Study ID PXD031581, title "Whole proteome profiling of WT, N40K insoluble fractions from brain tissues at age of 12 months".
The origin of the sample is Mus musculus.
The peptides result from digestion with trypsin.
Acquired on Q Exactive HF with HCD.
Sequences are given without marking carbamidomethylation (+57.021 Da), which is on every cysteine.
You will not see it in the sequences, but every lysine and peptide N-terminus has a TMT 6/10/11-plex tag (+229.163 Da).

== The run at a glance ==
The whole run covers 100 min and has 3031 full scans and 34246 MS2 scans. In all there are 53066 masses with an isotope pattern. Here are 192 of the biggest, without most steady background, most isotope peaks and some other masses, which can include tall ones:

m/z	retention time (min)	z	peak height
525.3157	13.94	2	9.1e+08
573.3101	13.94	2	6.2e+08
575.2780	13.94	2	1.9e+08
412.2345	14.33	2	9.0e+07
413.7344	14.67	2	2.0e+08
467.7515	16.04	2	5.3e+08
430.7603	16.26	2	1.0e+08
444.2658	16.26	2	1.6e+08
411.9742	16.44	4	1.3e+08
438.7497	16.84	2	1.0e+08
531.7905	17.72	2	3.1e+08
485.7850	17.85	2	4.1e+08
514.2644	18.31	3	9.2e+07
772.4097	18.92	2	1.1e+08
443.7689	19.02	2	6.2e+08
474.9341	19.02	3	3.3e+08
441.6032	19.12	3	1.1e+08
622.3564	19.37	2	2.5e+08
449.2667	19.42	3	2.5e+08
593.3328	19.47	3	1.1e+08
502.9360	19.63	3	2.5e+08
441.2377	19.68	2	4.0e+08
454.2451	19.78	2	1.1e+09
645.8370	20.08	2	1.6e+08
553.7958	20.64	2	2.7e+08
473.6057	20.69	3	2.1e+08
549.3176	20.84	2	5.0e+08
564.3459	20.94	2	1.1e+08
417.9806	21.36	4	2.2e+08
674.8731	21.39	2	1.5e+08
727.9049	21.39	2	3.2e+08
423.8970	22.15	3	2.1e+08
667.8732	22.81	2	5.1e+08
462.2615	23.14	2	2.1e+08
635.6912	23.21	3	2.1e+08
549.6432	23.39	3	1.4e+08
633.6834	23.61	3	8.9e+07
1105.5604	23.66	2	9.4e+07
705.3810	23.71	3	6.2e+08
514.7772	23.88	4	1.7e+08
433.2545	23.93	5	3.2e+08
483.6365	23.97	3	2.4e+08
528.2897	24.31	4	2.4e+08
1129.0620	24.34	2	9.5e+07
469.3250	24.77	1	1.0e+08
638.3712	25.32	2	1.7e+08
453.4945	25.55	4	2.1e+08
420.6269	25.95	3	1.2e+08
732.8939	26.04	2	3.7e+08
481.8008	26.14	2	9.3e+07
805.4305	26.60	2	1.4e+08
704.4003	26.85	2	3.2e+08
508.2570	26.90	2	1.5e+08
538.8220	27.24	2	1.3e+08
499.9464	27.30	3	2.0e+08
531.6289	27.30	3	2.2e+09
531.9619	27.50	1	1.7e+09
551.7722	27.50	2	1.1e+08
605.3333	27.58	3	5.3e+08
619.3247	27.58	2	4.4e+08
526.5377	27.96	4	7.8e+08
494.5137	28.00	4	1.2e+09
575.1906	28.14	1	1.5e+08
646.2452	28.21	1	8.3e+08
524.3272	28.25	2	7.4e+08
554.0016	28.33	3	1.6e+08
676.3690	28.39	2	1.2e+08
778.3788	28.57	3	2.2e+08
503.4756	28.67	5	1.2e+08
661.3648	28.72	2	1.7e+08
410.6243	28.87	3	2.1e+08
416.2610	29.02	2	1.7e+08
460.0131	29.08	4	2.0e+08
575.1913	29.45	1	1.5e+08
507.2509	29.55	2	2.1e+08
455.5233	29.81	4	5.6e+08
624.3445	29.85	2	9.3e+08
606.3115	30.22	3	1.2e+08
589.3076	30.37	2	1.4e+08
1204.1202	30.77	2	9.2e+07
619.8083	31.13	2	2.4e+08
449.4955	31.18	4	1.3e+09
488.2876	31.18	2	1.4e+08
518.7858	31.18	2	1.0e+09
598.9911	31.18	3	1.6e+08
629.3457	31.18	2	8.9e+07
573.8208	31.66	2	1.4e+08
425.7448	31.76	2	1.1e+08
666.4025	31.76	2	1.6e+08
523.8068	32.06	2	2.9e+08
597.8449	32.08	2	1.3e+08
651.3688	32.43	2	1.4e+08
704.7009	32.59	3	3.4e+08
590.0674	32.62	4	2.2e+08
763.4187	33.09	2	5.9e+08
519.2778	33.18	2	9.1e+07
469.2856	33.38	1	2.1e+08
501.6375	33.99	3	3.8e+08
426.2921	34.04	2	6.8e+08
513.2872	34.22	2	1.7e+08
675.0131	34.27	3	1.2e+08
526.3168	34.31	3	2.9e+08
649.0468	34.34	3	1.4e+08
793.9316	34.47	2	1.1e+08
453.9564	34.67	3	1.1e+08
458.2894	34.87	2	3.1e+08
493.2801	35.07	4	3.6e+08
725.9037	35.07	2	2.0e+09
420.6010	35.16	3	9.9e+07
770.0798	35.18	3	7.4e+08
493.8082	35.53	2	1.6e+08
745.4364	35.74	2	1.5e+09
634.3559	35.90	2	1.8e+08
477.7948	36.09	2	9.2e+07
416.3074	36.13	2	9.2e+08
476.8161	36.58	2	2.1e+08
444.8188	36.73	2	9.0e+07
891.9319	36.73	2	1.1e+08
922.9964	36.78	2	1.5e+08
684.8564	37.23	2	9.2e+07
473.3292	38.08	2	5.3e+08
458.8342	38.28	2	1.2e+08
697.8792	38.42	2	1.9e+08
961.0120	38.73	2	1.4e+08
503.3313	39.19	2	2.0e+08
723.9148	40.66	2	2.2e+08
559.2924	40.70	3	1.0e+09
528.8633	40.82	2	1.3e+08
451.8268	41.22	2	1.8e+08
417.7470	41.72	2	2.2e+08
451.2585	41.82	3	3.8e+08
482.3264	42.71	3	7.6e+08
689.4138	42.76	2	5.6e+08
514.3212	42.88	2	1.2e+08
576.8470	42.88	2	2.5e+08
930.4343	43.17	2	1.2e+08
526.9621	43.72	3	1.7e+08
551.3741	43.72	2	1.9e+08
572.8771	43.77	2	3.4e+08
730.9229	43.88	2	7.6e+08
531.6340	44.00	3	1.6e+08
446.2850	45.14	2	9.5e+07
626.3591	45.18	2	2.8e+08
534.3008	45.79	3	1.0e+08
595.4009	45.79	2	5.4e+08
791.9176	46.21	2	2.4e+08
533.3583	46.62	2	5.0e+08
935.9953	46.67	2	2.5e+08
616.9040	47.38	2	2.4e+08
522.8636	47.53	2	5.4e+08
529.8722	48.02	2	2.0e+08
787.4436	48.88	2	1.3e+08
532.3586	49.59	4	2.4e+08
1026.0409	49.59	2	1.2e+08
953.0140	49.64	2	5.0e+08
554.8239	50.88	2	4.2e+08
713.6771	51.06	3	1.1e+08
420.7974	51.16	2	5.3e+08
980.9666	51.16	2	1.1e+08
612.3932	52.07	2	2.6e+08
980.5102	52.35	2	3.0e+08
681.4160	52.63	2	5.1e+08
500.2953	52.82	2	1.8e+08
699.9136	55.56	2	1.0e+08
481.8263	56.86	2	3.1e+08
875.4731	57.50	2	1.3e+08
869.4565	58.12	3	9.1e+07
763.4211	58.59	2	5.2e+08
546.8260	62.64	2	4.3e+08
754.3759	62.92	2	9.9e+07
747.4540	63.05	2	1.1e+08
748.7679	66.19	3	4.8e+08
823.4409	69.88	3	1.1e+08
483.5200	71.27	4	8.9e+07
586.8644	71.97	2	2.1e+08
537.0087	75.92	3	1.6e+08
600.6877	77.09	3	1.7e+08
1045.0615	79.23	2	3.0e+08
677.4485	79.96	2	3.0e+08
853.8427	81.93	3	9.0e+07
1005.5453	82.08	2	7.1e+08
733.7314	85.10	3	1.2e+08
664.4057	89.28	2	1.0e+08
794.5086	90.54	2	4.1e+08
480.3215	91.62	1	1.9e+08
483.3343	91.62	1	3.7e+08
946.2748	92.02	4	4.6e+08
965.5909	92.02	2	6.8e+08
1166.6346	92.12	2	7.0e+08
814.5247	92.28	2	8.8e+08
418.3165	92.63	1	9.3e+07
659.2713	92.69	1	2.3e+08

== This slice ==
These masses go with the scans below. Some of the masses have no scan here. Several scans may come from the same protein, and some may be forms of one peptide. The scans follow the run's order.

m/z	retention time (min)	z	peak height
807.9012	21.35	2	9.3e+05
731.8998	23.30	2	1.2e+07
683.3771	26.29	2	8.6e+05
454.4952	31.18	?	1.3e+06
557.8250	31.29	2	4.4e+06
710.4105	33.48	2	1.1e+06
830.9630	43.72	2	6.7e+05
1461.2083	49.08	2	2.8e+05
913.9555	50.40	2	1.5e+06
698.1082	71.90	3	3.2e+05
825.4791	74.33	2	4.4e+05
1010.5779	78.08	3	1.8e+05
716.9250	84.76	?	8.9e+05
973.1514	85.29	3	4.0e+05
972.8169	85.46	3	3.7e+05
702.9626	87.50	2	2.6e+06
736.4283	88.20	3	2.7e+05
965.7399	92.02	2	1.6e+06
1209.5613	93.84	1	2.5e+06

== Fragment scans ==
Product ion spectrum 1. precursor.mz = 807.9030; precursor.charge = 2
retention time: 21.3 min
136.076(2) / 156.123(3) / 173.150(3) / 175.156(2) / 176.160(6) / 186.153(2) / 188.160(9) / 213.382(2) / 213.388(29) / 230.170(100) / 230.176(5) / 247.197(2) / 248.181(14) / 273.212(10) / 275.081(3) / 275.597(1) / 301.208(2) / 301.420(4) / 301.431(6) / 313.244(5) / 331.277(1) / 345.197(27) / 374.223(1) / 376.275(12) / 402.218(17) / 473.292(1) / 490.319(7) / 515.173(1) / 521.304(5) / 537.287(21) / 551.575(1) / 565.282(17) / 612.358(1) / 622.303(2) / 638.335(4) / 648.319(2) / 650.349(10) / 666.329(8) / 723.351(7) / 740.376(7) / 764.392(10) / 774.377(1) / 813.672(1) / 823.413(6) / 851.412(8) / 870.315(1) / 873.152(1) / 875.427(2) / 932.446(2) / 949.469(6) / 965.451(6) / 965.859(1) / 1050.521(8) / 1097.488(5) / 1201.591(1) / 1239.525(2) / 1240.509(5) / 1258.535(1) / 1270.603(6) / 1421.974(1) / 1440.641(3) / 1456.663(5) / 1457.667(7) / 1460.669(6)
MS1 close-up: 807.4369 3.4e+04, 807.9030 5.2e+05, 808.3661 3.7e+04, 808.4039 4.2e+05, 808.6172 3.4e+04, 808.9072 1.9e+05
Assigned peaks:
376.275: y(1) +K
490.319: y(2) +N
650.349: y(3) +C
764.392: y(4) +N
949.469: y(6) +GQ
1050.521: y(7) +T
1270.603: y(9) +GY
345.197: b(1) +D
402.218: b(2) +G
565.282: b(3) +Y
666.329: b(4) +T
723.351: b(5) +G
851.412: b(6) +Q
965.451: b(7) +N
1239.525: b(9) +CN
473.292: y(2)-17
875.427: y(5)-17
932.446: y(6)-17
648.319: b(4)-18
374.223: a(2)
537.287: a(3)
638.335: a(4)
823.413: a(6)
136.076: imm. Y
230.170: intact tag
First choice: DGYTGQNCNK
Estimated confidence: 99%
Other contenders: n/a
Source protein: Multiple epidermal growth factor-like domains protein 9 (Megf9, Q8BH27)

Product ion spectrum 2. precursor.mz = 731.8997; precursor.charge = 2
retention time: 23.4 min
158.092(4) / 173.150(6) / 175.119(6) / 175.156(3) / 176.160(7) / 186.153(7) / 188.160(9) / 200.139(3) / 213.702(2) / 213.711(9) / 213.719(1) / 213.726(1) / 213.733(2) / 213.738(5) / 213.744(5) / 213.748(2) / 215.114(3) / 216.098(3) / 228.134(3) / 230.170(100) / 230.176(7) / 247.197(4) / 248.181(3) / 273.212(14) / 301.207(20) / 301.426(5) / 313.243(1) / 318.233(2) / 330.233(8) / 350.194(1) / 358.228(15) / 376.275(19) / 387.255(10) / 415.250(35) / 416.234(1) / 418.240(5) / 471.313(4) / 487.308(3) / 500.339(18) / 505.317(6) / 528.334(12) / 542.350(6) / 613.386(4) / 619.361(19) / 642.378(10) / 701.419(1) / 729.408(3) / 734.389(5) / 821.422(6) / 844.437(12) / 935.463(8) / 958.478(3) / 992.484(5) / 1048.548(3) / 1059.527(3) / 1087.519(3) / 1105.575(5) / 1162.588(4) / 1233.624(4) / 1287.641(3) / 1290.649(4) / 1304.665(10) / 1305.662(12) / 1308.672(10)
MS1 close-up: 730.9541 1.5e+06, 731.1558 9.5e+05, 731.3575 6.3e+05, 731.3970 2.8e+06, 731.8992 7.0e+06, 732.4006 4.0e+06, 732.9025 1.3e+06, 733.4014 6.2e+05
Assigned peaks:
376.275: y(1) +K
505.317: y(2) +E
619.361: y(3) +N
734.389: y(4) +D
821.422: y(5) +S
935.463: y(6) +N
1048.548: y(7) +I
1162.588: y(8) +N
301.207: b(1) +A
415.250: b(2) +N
528.334: b(3) +I
642.378: b(4) +N
729.408: b(5) +S
844.437: b(6) +D
958.478: b(7) +N
1087.519: b(8) +E
487.308: y(2)-18
273.212: a(1)
387.255: a(2)
500.339: a(3)
701.419: a(5)
1059.527: a(8)
200.139: int(NI-28)
228.134: int(NI)
230.170: intact tag
First choice: ANINSDNEK
Estimated confidence: 99%
Other contenders: n/a
Source protein: ATP-dependent DNA/RNA helicase DHX36 (Dhx36, Q8VHK9)

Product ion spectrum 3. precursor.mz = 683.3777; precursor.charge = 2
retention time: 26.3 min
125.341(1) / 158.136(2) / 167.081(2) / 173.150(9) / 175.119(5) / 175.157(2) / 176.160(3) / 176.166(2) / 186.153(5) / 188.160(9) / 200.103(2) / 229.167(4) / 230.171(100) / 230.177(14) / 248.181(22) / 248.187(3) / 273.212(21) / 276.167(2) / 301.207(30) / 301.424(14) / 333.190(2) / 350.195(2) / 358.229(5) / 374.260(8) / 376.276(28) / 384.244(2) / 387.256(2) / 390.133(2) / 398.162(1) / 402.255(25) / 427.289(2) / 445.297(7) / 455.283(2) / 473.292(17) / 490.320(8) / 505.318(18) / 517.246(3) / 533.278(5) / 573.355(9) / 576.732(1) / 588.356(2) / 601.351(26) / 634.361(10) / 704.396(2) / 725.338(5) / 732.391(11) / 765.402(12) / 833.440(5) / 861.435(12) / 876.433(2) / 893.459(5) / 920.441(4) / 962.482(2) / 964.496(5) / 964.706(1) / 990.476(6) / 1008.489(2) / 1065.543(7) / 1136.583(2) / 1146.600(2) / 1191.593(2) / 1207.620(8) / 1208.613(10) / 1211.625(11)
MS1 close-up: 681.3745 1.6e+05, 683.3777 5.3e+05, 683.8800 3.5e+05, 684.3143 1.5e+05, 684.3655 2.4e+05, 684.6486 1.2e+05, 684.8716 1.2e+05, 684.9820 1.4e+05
Assigned peaks:
376.276: y(1) +K
505.318: y(2) +E
634.361: y(3) +E
765.402: y(4) +M
893.459: y(5) +Q
964.496: y(6) +A
1065.543: y(7) +T
533.278: y(7)^2
301.207: b(1) +A
402.255: b(2) +T
473.292: b(3) +A
601.351: b(4) +Q
732.391: b(5) +M
861.435: b(6) +E
990.476: b(7) +E
876.433: y(5)-17
384.244: b(2)-18
455.283: b(3)-18
273.212: a(1)
374.260: a(2)
445.297: a(3)
573.355: a(4)
704.396: a(5)
833.440: a(6)
962.482: a(7)
200.103: int(AQ)
390.133: int(MEE)
230.171: intact tag
First choice: ATAQMEEK
Estimated confidence: 99%
Other contenders: n/a
Source protein: Microtubule-associated serine/threonine-protein kinase 1 (Mast1, Q9R1L5)

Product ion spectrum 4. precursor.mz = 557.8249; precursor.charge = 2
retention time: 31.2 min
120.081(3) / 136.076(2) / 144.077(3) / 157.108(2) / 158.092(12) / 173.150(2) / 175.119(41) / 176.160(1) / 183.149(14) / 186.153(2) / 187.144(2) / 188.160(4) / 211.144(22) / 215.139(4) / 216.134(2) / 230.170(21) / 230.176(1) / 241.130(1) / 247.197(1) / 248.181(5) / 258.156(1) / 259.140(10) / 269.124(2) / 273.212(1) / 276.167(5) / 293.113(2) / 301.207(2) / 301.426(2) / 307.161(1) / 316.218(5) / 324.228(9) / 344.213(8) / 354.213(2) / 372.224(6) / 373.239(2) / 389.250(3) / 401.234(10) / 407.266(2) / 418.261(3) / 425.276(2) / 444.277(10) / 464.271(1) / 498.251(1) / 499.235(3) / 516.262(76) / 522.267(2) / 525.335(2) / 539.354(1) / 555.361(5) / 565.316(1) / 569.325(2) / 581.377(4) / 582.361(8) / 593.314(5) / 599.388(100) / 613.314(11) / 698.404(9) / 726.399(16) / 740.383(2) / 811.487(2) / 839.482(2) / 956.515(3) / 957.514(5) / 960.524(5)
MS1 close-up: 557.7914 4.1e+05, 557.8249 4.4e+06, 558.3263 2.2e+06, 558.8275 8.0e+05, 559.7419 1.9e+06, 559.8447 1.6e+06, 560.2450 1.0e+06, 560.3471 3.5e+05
Assigned peaks:
175.119: y(1) +R
276.167: y(2) +T
389.250: y(3) +L
599.388: y(5) +PL
344.213: b(1) +N
401.234: b(2) +G
516.262: b(3) +D
613.314: b(4) +P
726.399: b(5) +L
839.482: b(6) +L
157.108: y(1)-18
158.092: y(1)-17
258.156: y(2)-18
259.140: y(2)-17
372.224: y(3)-17
581.377: y(5)-18
582.361: y(5)-17
498.251: b(3)-18
499.235: b(3)-17
316.218: a(1)
373.239: a(2)
698.404: a(5)
811.487: a(6)
183.149: int(PL-28)
187.144: int(LT-28)
211.144: int(PL)
215.139: int(LT)
324.228: int(PLL)
425.276: int(PLLT)
230.170: intact tag
First choice: NGDPLLTR
Estimated confidence: 99%
Other contenders: n/a
Source protein: Contactin-4 (Cntn4, Q69Z26)

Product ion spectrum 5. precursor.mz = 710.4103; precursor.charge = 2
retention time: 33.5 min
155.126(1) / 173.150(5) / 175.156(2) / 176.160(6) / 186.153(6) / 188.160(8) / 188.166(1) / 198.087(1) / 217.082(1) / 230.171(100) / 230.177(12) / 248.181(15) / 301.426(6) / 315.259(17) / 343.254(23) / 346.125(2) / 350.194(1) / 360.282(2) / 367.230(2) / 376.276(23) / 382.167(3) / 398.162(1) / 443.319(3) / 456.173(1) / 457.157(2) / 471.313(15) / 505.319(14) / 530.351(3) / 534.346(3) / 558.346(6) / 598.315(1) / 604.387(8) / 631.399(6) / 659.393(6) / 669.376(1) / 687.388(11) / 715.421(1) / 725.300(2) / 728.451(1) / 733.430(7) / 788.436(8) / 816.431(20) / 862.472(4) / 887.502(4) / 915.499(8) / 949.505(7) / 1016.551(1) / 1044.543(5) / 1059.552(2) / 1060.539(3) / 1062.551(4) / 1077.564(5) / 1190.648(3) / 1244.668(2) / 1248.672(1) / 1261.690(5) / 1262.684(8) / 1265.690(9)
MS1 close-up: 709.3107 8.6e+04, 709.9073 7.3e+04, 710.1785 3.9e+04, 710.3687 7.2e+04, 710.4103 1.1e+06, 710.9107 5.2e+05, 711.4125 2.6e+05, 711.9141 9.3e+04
Assigned peaks:
376.276: y(1) +K
505.319: y(2) +E
604.387: y(3) +V
733.430: y(4) +E
862.472: y(5) +E
949.505: y(6) +S
1077.564: y(7) +Q
343.254: b(1) +L
471.313: b(2) +Q
558.346: b(3) +S
687.388: b(4) +E
816.431: b(5) +E
915.499: b(6) +V
1044.543: b(7) +E
715.421: y(4)-18
1059.552: y(7)-18
1060.539: y(7)-17
669.376: b(4)-18
315.259: a(1)
443.319: a(2)
530.351: a(3)
659.393: a(4)
788.436: a(5)
887.502: a(6)
1016.551: a(7)
217.082: int(SE)
346.125: int(SEE)
230.171: intact tag
First choice: LQSEEVEK
Estimated confidence: 99%
Other contenders: n/a
Source protein: Calcium/calmodulin-dependent protein kinase type IV (Camk4, P08414)

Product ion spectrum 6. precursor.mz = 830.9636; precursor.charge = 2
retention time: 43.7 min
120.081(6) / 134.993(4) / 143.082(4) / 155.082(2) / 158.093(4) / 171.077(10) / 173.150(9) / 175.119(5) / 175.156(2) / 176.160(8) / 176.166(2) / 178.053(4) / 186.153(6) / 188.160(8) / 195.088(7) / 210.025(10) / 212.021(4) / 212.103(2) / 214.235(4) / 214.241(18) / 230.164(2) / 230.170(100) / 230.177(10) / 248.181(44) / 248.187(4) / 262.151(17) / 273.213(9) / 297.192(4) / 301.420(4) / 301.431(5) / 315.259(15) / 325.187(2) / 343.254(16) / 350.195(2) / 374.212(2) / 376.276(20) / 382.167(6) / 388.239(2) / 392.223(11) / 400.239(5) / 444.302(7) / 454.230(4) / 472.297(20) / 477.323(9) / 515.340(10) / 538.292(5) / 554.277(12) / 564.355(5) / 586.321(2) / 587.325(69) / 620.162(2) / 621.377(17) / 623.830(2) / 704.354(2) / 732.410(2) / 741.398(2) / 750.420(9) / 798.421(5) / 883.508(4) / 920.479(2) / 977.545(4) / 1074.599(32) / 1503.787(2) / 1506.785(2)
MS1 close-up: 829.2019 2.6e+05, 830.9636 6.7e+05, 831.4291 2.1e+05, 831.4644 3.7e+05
Assigned peaks:
376.276: y(1) +K
477.323: y(2) +T
564.355: y(3) +S
621.377: y(4) +G
750.420: y(5) +E
977.545: y(8) +GGL
1074.599: y(9) +P
343.254: b(1) +L
472.297: b(2) +E
587.325: b(3) +D
741.398: b(5) +PG
798.421: b(6) +G
732.410: y(5)-18
315.259: a(1)
444.302: a(2)
212.103: int(PGG)
325.187: int(PGGL)
454.230: int(PGGLE)
230.170: intact tag
First choice: LEDPGGLEGSTK
Estimated confidence: 99%
Other contenders: n/a
Source protein: Protein phosphatase 1 regulatory subunit 12B (Ppp1r12b, Q8BG95)

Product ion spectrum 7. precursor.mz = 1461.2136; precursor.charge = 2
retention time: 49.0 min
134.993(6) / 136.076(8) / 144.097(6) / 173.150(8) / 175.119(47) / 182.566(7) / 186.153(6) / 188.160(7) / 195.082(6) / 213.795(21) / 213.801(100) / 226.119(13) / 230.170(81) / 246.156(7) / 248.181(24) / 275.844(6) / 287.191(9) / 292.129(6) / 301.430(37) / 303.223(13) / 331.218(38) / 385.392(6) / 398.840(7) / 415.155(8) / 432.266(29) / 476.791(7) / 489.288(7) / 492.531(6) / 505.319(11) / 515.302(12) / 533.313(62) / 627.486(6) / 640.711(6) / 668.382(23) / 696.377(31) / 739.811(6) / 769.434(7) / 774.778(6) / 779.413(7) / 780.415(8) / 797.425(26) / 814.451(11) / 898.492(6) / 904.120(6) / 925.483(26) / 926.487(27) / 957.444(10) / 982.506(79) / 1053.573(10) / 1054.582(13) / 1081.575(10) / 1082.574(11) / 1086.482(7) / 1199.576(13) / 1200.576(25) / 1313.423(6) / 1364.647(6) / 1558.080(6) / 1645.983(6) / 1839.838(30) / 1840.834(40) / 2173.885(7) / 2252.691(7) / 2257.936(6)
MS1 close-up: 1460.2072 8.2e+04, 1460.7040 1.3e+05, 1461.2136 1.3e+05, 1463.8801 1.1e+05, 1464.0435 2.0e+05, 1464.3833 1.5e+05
Assigned peaks:
175.119: y(1) +R
246.156: y(2) +A
957.444: y(8)
1086.482: y(9) +E
1199.576: y(10) +L
331.218: b(1) +T
432.266: b(2) +T
533.313: b(3) +T
696.377: b(4) +Y
797.425: b(5) +T
925.483: b(6) +Q
982.506: b(7) +G
1081.575: b(8) +V
515.302: b(3)-18
779.413: b(5)-18
303.223: a(1)
505.319: a(3)
668.382: a(4)
769.434: a(5)
1053.573: a(8)
415.155: int(NQGD)
136.076: imm. Y
230.170: intact tag
780.415: b(5)-18 13C
926.487: b(6) 13C
1054.582: a(8) 13C
1082.574: b(8) 13C
1200.576: y(10) 13C
First choice: TTTYTQGVPQNQGDLEYQMSTTAR selected as M+2
Estimated confidence: 85%
Other contenders: TTTYTQGVPQNQ[+0.9840]GDLEYQMSTTAR selected as M+1 (confidence 5%)
Source protein: Junction plakoglobin (Jup, Q02257)

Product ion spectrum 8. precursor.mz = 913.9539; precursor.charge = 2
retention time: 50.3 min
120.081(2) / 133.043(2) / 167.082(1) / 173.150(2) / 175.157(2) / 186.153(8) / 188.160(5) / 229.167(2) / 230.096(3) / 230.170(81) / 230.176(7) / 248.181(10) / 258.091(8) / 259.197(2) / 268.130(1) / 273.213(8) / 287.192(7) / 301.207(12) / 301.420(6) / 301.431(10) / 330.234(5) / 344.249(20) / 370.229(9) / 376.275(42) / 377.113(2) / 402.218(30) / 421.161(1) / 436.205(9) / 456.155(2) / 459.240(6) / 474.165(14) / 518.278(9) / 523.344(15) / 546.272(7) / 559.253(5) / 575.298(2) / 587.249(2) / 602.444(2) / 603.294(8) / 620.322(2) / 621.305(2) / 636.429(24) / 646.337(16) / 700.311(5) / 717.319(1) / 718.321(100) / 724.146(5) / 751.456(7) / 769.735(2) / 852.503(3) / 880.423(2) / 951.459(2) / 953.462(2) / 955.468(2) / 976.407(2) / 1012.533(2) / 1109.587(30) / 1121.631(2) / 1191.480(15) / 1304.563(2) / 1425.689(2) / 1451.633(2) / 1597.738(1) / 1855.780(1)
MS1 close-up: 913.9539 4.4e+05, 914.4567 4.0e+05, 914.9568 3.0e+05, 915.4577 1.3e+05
Assigned peaks:
376.275: y(1) +K
523.344: y(2) +F
636.429: y(3) +L
751.456: y(4) +D
852.503: y(5) +T
1012.533: y(6) +C
1109.587: y(7) +P
1425.689: y(11)
287.192: b(1) +G
402.218: b(2) +D
459.240: b(3) +G
546.272: b(4) +S
603.294: b(5) +G
718.321: b(6) +D
1191.480: b(10)
1304.563: b(11) +L
1451.633: b(12) +F
700.311: b(6)-18
259.197: a(1)
518.278: a(4)
575.298: a(5)
230.096: int(PC-28)
258.091: int(PC)
377.113: int(CTD)
474.165: int(DPCT)
587.249: int(PCTDL)
120.081: imm. F
133.043: imm. C(cam)
230.170: intact tag
First choice: GDGSGDPCTDLFK
Estimated confidence: 99%
Other contenders: n/a
Source protein: TP53-regulated inhibitor of apoptosis 1 (Triap1, Q9D8Z2)

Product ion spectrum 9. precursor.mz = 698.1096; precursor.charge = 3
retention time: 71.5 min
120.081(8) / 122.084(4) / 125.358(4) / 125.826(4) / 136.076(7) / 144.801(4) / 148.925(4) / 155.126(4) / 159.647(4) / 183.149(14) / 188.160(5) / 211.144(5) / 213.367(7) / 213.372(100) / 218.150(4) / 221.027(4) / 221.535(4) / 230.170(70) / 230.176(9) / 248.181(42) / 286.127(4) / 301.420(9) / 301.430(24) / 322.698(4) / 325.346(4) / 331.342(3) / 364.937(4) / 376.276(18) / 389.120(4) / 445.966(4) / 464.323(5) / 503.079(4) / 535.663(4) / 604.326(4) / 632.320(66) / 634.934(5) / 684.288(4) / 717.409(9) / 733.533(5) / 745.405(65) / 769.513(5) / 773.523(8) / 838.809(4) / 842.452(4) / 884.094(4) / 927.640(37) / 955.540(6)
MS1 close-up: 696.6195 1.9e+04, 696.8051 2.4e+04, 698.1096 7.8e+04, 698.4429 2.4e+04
Assigned peaks:
376.276: y(1) +K
733.533: y(2) +K
927.640: y(4) +PP
464.323: y(4)^2
632.320: b(4)
745.405: b(5) +L
842.452: b(6) +P
955.540: b(7) +L
604.326: a(4)
717.409: a(5)
230.170: intact tag
First choice: NSSNLPLPLPPKK
Estimated confidence: 99%
Other contenders: n/a
Source protein: Phosphatidylinositol 4,5-bisphosphate 3-kinase catalytic subunit beta isoform (Pik3cb, Q8BTI9)

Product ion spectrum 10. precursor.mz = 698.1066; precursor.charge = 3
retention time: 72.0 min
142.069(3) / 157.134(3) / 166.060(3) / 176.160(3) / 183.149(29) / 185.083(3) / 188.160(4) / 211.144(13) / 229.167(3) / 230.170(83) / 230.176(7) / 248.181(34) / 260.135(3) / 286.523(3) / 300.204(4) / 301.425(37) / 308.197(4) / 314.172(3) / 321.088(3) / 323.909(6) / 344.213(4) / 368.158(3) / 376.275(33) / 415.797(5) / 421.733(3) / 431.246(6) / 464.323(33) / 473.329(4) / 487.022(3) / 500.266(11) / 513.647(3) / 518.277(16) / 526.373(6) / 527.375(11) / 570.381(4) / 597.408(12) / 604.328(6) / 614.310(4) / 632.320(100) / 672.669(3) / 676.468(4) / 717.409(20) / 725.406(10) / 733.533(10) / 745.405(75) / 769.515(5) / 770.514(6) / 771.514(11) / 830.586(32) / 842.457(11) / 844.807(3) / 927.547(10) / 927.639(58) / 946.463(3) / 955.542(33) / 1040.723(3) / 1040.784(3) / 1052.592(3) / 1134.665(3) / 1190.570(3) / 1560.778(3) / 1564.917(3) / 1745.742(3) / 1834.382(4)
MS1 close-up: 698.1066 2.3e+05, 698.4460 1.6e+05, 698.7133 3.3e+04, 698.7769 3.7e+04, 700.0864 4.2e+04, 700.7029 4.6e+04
The same precursor as scan 9. Recurring here: scan 9's b(4), b(5), b(6), b(7), y(1), y(2), y(4) and y(4)^2.
Assigned peaks:
376.275: y(1) +K
733.533: y(2) +K
830.586: y(3) +P
415.797: y(3)^2
927.639: y(4) +P
464.323: y(4)^2
1040.723: y(5) +L
344.213: b(1) +N
431.246: b(2) +S
518.277: b(3) +S
632.320: b(4) +N
745.405: b(5) +L
842.457: b(6) +P
955.542: b(7) +L
1052.592: b(8) +P
500.266: b(3)-18
614.310: b(4)-18
604.328: a(4)
717.409: a(5)
927.547: a(7)
183.149: int(LP-28)
211.144: int(LP)
308.197: int(PLP)
230.170: intact tag
First choice: NSSNLPLPLPPKK
Estimated confidence: 99%
Other contenders: n/a
Source protein: Phosphatidylinositol 4,5-bisphosphate 3-kinase catalytic subunit beta isoform (Pik3cb, Q8BTI9)

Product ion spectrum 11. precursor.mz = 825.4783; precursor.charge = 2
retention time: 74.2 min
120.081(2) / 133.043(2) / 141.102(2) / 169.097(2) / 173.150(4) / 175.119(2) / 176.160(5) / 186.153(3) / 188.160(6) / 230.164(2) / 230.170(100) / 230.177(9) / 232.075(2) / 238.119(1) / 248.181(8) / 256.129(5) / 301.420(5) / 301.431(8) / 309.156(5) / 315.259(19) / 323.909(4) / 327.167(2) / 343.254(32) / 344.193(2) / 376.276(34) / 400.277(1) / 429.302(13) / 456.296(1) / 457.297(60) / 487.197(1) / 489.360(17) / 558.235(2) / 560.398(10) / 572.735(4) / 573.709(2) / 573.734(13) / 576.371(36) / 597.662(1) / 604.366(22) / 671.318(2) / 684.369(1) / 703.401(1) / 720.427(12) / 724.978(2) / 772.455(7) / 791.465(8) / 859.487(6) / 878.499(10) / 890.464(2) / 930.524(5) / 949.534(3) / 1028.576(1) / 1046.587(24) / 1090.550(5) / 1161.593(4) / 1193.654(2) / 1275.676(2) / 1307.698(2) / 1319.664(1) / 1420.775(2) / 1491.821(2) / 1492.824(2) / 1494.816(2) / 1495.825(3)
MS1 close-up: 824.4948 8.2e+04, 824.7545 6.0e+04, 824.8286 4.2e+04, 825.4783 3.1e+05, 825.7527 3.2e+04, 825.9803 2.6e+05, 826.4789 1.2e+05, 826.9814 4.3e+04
Assigned peaks:
376.276: y(1) +K
489.360: y(2) +L
560.398: y(3) +A
720.427: y(4) +C
791.465: y(5) +A
878.499: y(6) +S
949.534: y(7) +A
1046.587: y(8) +P
1193.654: y(9) +F
1307.698: y(10) +N
343.254: b(1) +L
457.297: b(2) +N
604.366: b(3) +F
772.455: b(5) +PA
859.487: b(6) +S
930.524: b(7) +A
1090.550: b(8) +C
1161.593: b(9) +A
703.401: y(4)-17
1028.576: y(8)-18
315.259: a(1)
429.302: a(2)
576.371: a(3)
141.102: int(PA-28)
169.097: int(PA)
232.075: int(AC)
238.119: int(PAS-18)
256.129: int(PAS)
327.167: int(PASA)
487.197: int(PASAC)
558.235: int(PASACA)
120.081: imm. F
133.043: imm. C(cam)
230.170: intact tag
First choice: LNFPASACALK
Estimated confidence: 99%
Other contenders: n/a
Source protein: Neuralized-like protein 4 (Neurl4, Q5NCX5)

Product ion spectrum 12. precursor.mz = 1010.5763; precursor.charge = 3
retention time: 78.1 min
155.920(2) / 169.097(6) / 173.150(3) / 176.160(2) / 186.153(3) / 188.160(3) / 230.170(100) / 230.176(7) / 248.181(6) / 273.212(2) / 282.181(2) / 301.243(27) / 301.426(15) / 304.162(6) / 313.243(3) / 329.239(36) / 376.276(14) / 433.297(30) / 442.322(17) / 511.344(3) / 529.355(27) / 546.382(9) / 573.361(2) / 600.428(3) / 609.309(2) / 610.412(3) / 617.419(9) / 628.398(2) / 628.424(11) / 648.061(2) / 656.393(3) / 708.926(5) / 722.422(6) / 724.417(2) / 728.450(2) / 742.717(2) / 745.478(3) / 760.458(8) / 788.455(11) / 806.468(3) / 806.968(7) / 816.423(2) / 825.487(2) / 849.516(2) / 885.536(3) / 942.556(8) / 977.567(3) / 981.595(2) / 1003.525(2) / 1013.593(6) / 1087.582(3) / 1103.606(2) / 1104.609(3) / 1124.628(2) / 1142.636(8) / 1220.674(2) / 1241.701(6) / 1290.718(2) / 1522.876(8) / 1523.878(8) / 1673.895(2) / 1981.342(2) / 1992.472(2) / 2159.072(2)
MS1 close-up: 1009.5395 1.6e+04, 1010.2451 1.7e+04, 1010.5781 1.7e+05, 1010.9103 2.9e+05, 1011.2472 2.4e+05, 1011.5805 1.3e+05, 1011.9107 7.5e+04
Assigned peaks:
376.276: y(1) +K
433.297: y(2) +G
546.382: y(3) +L
617.419: y(4) +A
745.478: y(5) +Q
329.239: b(1) +V
442.322: b(2) +L
529.355: b(3) +S
628.424: b(4) +V
788.455: b(5) +C
722.422: b(9)^2
806.468: b(11)^2 +PA
728.450: y(5)-17
885.536: y(7)-64
942.556: y(8)-64
1013.593: y(9)-64
1142.636: y(10)-64
1241.701: y(11)-64
511.344: b(3)-18
610.412: b(4)-18
1522.876: b(10)-18
1523.878: b(10)-17
301.243: a(1)
600.428: a(4)
760.458: a(5)
169.097: int(PA)
282.181: int(PAI)
656.393: int(PSNK)
230.170: intact tag
First choice: VLSVCPSNKPAIVEAGGM[+15.9949]QALGK
Estimated confidence: 99%
Other contenders: n/a
Source protein: Junction plakoglobin (Jup, Q02257)

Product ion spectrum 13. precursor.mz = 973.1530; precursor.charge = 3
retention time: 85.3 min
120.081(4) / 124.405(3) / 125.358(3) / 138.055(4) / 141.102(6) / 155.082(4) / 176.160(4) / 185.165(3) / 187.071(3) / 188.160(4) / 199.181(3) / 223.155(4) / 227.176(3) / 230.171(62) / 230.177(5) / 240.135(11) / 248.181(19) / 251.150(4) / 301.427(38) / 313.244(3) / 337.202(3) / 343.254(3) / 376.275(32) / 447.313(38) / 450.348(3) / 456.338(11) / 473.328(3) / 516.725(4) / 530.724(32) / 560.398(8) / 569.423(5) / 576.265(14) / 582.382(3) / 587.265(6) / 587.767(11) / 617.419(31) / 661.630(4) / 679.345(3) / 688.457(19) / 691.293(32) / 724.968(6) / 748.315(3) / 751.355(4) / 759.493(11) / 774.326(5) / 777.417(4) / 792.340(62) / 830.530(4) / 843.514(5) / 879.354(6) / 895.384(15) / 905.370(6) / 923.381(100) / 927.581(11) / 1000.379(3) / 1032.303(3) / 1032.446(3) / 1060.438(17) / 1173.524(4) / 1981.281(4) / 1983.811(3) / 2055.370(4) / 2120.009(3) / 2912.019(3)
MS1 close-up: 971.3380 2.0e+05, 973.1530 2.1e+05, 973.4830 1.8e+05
Assigned peaks:
376.275: y(1) +K
447.313: y(2) +A
560.398: y(3) +I
617.419: y(4) +G
688.457: y(5) +A
759.493: y(6) +A
830.530: y(7) +A
927.581: y(8) +P
576.265: b(3) +CAD
691.293: b(4) +D
792.340: b(5) +T
923.381: b(6) +M
1060.438: b(7) +H
530.724: b(7)^2
1173.524: b(8) +I
587.265: b(8)^2
774.326: b(5)-18
905.370: b(6)-18
895.384: a(6)
1032.446: a(7)
155.082: int(GP)
187.071: int(AD)
199.181: int(IL-28)
223.155: int(HI-28)
227.176: int(IL)
240.135: int(PAA)
251.150: int(HI)
230.171: intact tag
587.767: b(8)^2 13C
First choice: CADDTMHILVDGEDMGPAAAGIAK selected as M+1
Estimated confidence: 99%
Other contenders: n/a
Source protein: Neuralized-like protein 4 (Neurl4, Q5NCX5)

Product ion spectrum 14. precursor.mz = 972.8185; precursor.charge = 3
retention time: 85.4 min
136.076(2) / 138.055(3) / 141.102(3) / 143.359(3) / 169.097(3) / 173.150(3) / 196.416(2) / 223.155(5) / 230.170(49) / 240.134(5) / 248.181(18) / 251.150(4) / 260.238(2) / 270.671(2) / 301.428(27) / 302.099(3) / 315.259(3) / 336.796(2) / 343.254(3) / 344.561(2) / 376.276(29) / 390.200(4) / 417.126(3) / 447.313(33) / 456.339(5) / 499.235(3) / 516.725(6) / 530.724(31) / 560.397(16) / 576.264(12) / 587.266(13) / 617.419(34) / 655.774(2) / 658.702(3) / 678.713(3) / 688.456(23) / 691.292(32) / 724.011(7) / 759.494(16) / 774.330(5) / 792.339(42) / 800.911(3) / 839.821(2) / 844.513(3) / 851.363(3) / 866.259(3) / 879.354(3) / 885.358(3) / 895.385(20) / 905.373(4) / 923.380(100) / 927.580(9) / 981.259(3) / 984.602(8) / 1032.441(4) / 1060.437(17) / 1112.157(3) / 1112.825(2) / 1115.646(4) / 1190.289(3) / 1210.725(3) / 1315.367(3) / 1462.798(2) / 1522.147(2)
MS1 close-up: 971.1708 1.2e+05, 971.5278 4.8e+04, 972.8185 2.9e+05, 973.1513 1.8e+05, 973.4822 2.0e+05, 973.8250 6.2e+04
Assigned peaks:
376.276: y(1) +K
447.313: y(2) +A
560.397: y(3) +I
617.419: y(4) +G
688.456: y(5) +A
759.494: y(6) +A
927.580: y(8) +PA
984.602: y(9) +G
1115.646: y(10) +M
390.200: b(1) +C
576.264: b(3) +AD
691.292: b(4) +D
792.339: b(5) +T
923.380: b(6) +M
1060.437: b(7) +H
530.724: b(7)^2
587.266: b(8)^2 +I
774.330: b(5)-18
905.373: b(6)-18
895.385: a(6)
1032.441: a(7)
141.102: int(PA-28)
169.097: int(PA)
223.155: int(HI-28)
240.134: int(PAA)
251.150: int(HI)
302.099: int(ADD)
417.126: int(DGED)
230.170: intact tag
First choice: CADDTMHILVDGEDMGPAAAGIAK
Estimated confidence: 99%
Other contenders: n/a
Source protein: Neuralized-like protein 4 (Neurl4, Q5NCX5)

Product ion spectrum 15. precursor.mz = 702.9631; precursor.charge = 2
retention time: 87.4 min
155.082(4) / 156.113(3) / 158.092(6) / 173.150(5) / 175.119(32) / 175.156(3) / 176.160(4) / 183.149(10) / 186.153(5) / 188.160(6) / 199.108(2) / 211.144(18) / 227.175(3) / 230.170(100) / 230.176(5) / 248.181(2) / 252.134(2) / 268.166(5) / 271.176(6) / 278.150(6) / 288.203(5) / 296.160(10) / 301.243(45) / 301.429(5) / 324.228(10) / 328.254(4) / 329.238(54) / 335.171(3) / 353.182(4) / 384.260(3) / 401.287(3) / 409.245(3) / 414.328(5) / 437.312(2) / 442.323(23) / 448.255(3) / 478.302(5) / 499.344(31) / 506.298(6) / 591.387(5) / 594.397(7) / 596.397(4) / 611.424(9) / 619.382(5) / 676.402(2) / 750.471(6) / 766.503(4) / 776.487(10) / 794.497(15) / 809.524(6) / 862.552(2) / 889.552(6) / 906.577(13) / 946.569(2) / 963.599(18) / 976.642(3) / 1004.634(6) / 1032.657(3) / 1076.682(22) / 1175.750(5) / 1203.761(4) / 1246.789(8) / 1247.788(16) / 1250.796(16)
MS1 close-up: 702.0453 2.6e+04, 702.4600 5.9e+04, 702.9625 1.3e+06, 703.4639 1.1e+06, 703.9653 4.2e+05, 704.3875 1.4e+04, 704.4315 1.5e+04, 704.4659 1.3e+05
Assigned peaks:
175.119: y(1) +R
288.203: y(2) +L
401.287: y(3) +I
611.424: y(5) +PL
809.524: y(7) +PT
906.577: y(8) +P
963.599: y(9) +G
1076.682: y(10) +L
329.238: b(1) +V
442.323: b(2) +L
499.344: b(3) +G
596.397: b(4) +P
794.497: b(6) +PT
1004.634: b(8) +PL
158.092: y(1)-17
271.176: y(2)-17
384.260: y(3)-17
594.397: y(5)-17
889.552: y(8)-17
946.569: y(9)-17
776.487: b(6)-18
301.243: a(1)
414.328: a(2)
766.503: a(6)
976.642: a(8)
155.082: int(GP)
183.149: int(PL-28)
199.108: int(PT)
211.144: int(PL)
227.175: int(LI)
252.134: int(GPP)
268.166: int(LGP)
278.150: int(PPT-18)
296.160: int(PPT)
324.228: int(PLI)
353.182: int(GPPT)
409.245: int(PTPL)
437.312: int(PLIL)
506.298: int(PPTPL)
619.382: int(PPTPLI)
230.170: intact tag
First choice: VLGPPTPLILR
Estimated confidence: 99%
Other contenders: n/a
Source protein: Contactin-4 (Cntn4, Q69Z26)

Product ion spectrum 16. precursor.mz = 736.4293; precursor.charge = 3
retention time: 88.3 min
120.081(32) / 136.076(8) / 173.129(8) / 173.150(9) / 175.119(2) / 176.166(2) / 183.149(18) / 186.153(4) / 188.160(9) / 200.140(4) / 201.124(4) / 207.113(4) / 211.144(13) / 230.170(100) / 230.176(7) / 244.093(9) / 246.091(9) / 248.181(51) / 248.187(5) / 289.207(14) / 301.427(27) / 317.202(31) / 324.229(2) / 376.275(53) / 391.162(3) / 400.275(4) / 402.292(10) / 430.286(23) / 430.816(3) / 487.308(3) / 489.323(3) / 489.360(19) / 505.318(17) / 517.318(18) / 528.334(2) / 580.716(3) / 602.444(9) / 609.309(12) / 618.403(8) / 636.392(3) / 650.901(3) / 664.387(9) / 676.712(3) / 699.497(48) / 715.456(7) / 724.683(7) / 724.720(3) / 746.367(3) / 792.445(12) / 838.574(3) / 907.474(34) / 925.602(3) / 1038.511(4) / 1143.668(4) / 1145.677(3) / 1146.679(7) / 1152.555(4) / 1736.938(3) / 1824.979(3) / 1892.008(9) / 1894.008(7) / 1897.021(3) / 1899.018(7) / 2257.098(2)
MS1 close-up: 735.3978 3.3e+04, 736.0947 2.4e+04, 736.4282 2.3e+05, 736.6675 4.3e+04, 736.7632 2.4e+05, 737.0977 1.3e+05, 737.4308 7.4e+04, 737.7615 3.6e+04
Assigned peaks:
376.275: y(1) +K
489.360: y(2) +L
602.444: y(3) +L
699.497: y(4) +P
650.901: y(9)^2
317.202: b(1) +S
430.286: b(2) +L
517.318: b(3) +S
664.387: b(4) +F
792.445: b(5) +Q
907.474: b(6) +D
1038.511: b(7) +M
1152.555: b(8) +N
838.574: y(5)-17
925.602: y(6)-17
289.207: a(1)
402.292: a(2)
489.323: a(3)
636.392: a(4)
173.129: int(LS-28)
183.149: int(PL-28)
201.124: int(LS)
211.144: int(PL)
244.093: int(QD)
246.091: int(MN)
324.229: int(PLL)
391.162: int(FQD)
120.081: imm. F
230.170: intact tag
First choice: SLSFQDMNLSRPLLK
Estimated confidence: 99%
Other contenders: n/a
Source protein: Probable ATP-dependent RNA helicase DDX27 (Ddx27, Q921N6)

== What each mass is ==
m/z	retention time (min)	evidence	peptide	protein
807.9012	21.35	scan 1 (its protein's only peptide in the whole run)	DGYTGQNCNK	Megf9 (rests on one peptide)
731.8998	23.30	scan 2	ANINSDNEK	Dhx36
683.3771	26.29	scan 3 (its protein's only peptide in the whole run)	ATAQMEEK	Mast1 (rests on one peptide)
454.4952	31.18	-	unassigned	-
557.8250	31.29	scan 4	NGDPLLTR	Cntn4
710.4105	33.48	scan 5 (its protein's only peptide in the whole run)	LQSEEVEK	Camk4 (rests on one peptide)
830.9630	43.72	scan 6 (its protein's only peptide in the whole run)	LEDPGGLEGSTK	Ppp1r12b (rests on one peptide)
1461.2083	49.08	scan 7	TTTYTQGVPQNQGDLEYQMSTTAR selected as M+2	Jup
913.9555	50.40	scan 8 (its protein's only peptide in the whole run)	GDGSGDPCTDLFK	Triap1 (rests on one peptide)
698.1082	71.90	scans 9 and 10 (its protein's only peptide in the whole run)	NSSNLPLPLPPKK	Pik3cb (rests on one peptide)
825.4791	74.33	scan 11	LNFPASACALK	Neurl4
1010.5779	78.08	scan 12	VLSVCPSNKPAIVEAGGM[+15.9949]QALGK	Jup
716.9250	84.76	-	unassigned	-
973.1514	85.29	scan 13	CADDTMHILVDGEDMGPAAAGIAK selected as M+1	Neurl4
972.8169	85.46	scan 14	CADDTMHILVDGEDMGPAAAGIAK	Neurl4
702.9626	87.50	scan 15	VLGPPTPLILR	Cntn4
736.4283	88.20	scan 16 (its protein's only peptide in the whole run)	SLSFQDMNLSRPLLK	Ddx27 (rests on one peptide)
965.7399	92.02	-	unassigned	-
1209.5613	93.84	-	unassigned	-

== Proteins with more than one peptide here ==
- Scans 4 and 15: 2 peptides of Contactin-4 (Cntn4, Q69Z26). These scans cover residues 205-215 and 352-359 of its 1026 residues.
- Scans 7 and 12: 2 peptides of Junction plakoglobin (Jup, Q02257). These scans cover residues 58-81 and 337-359 of its 745 residues.
- Scans 11, 13 and 14: 2 peptides of Neuralized-like protein 4 (Neurl4, Q5NCX5). These scans cover residues 1044-1067 and 1202-1212 of its 1563 residues.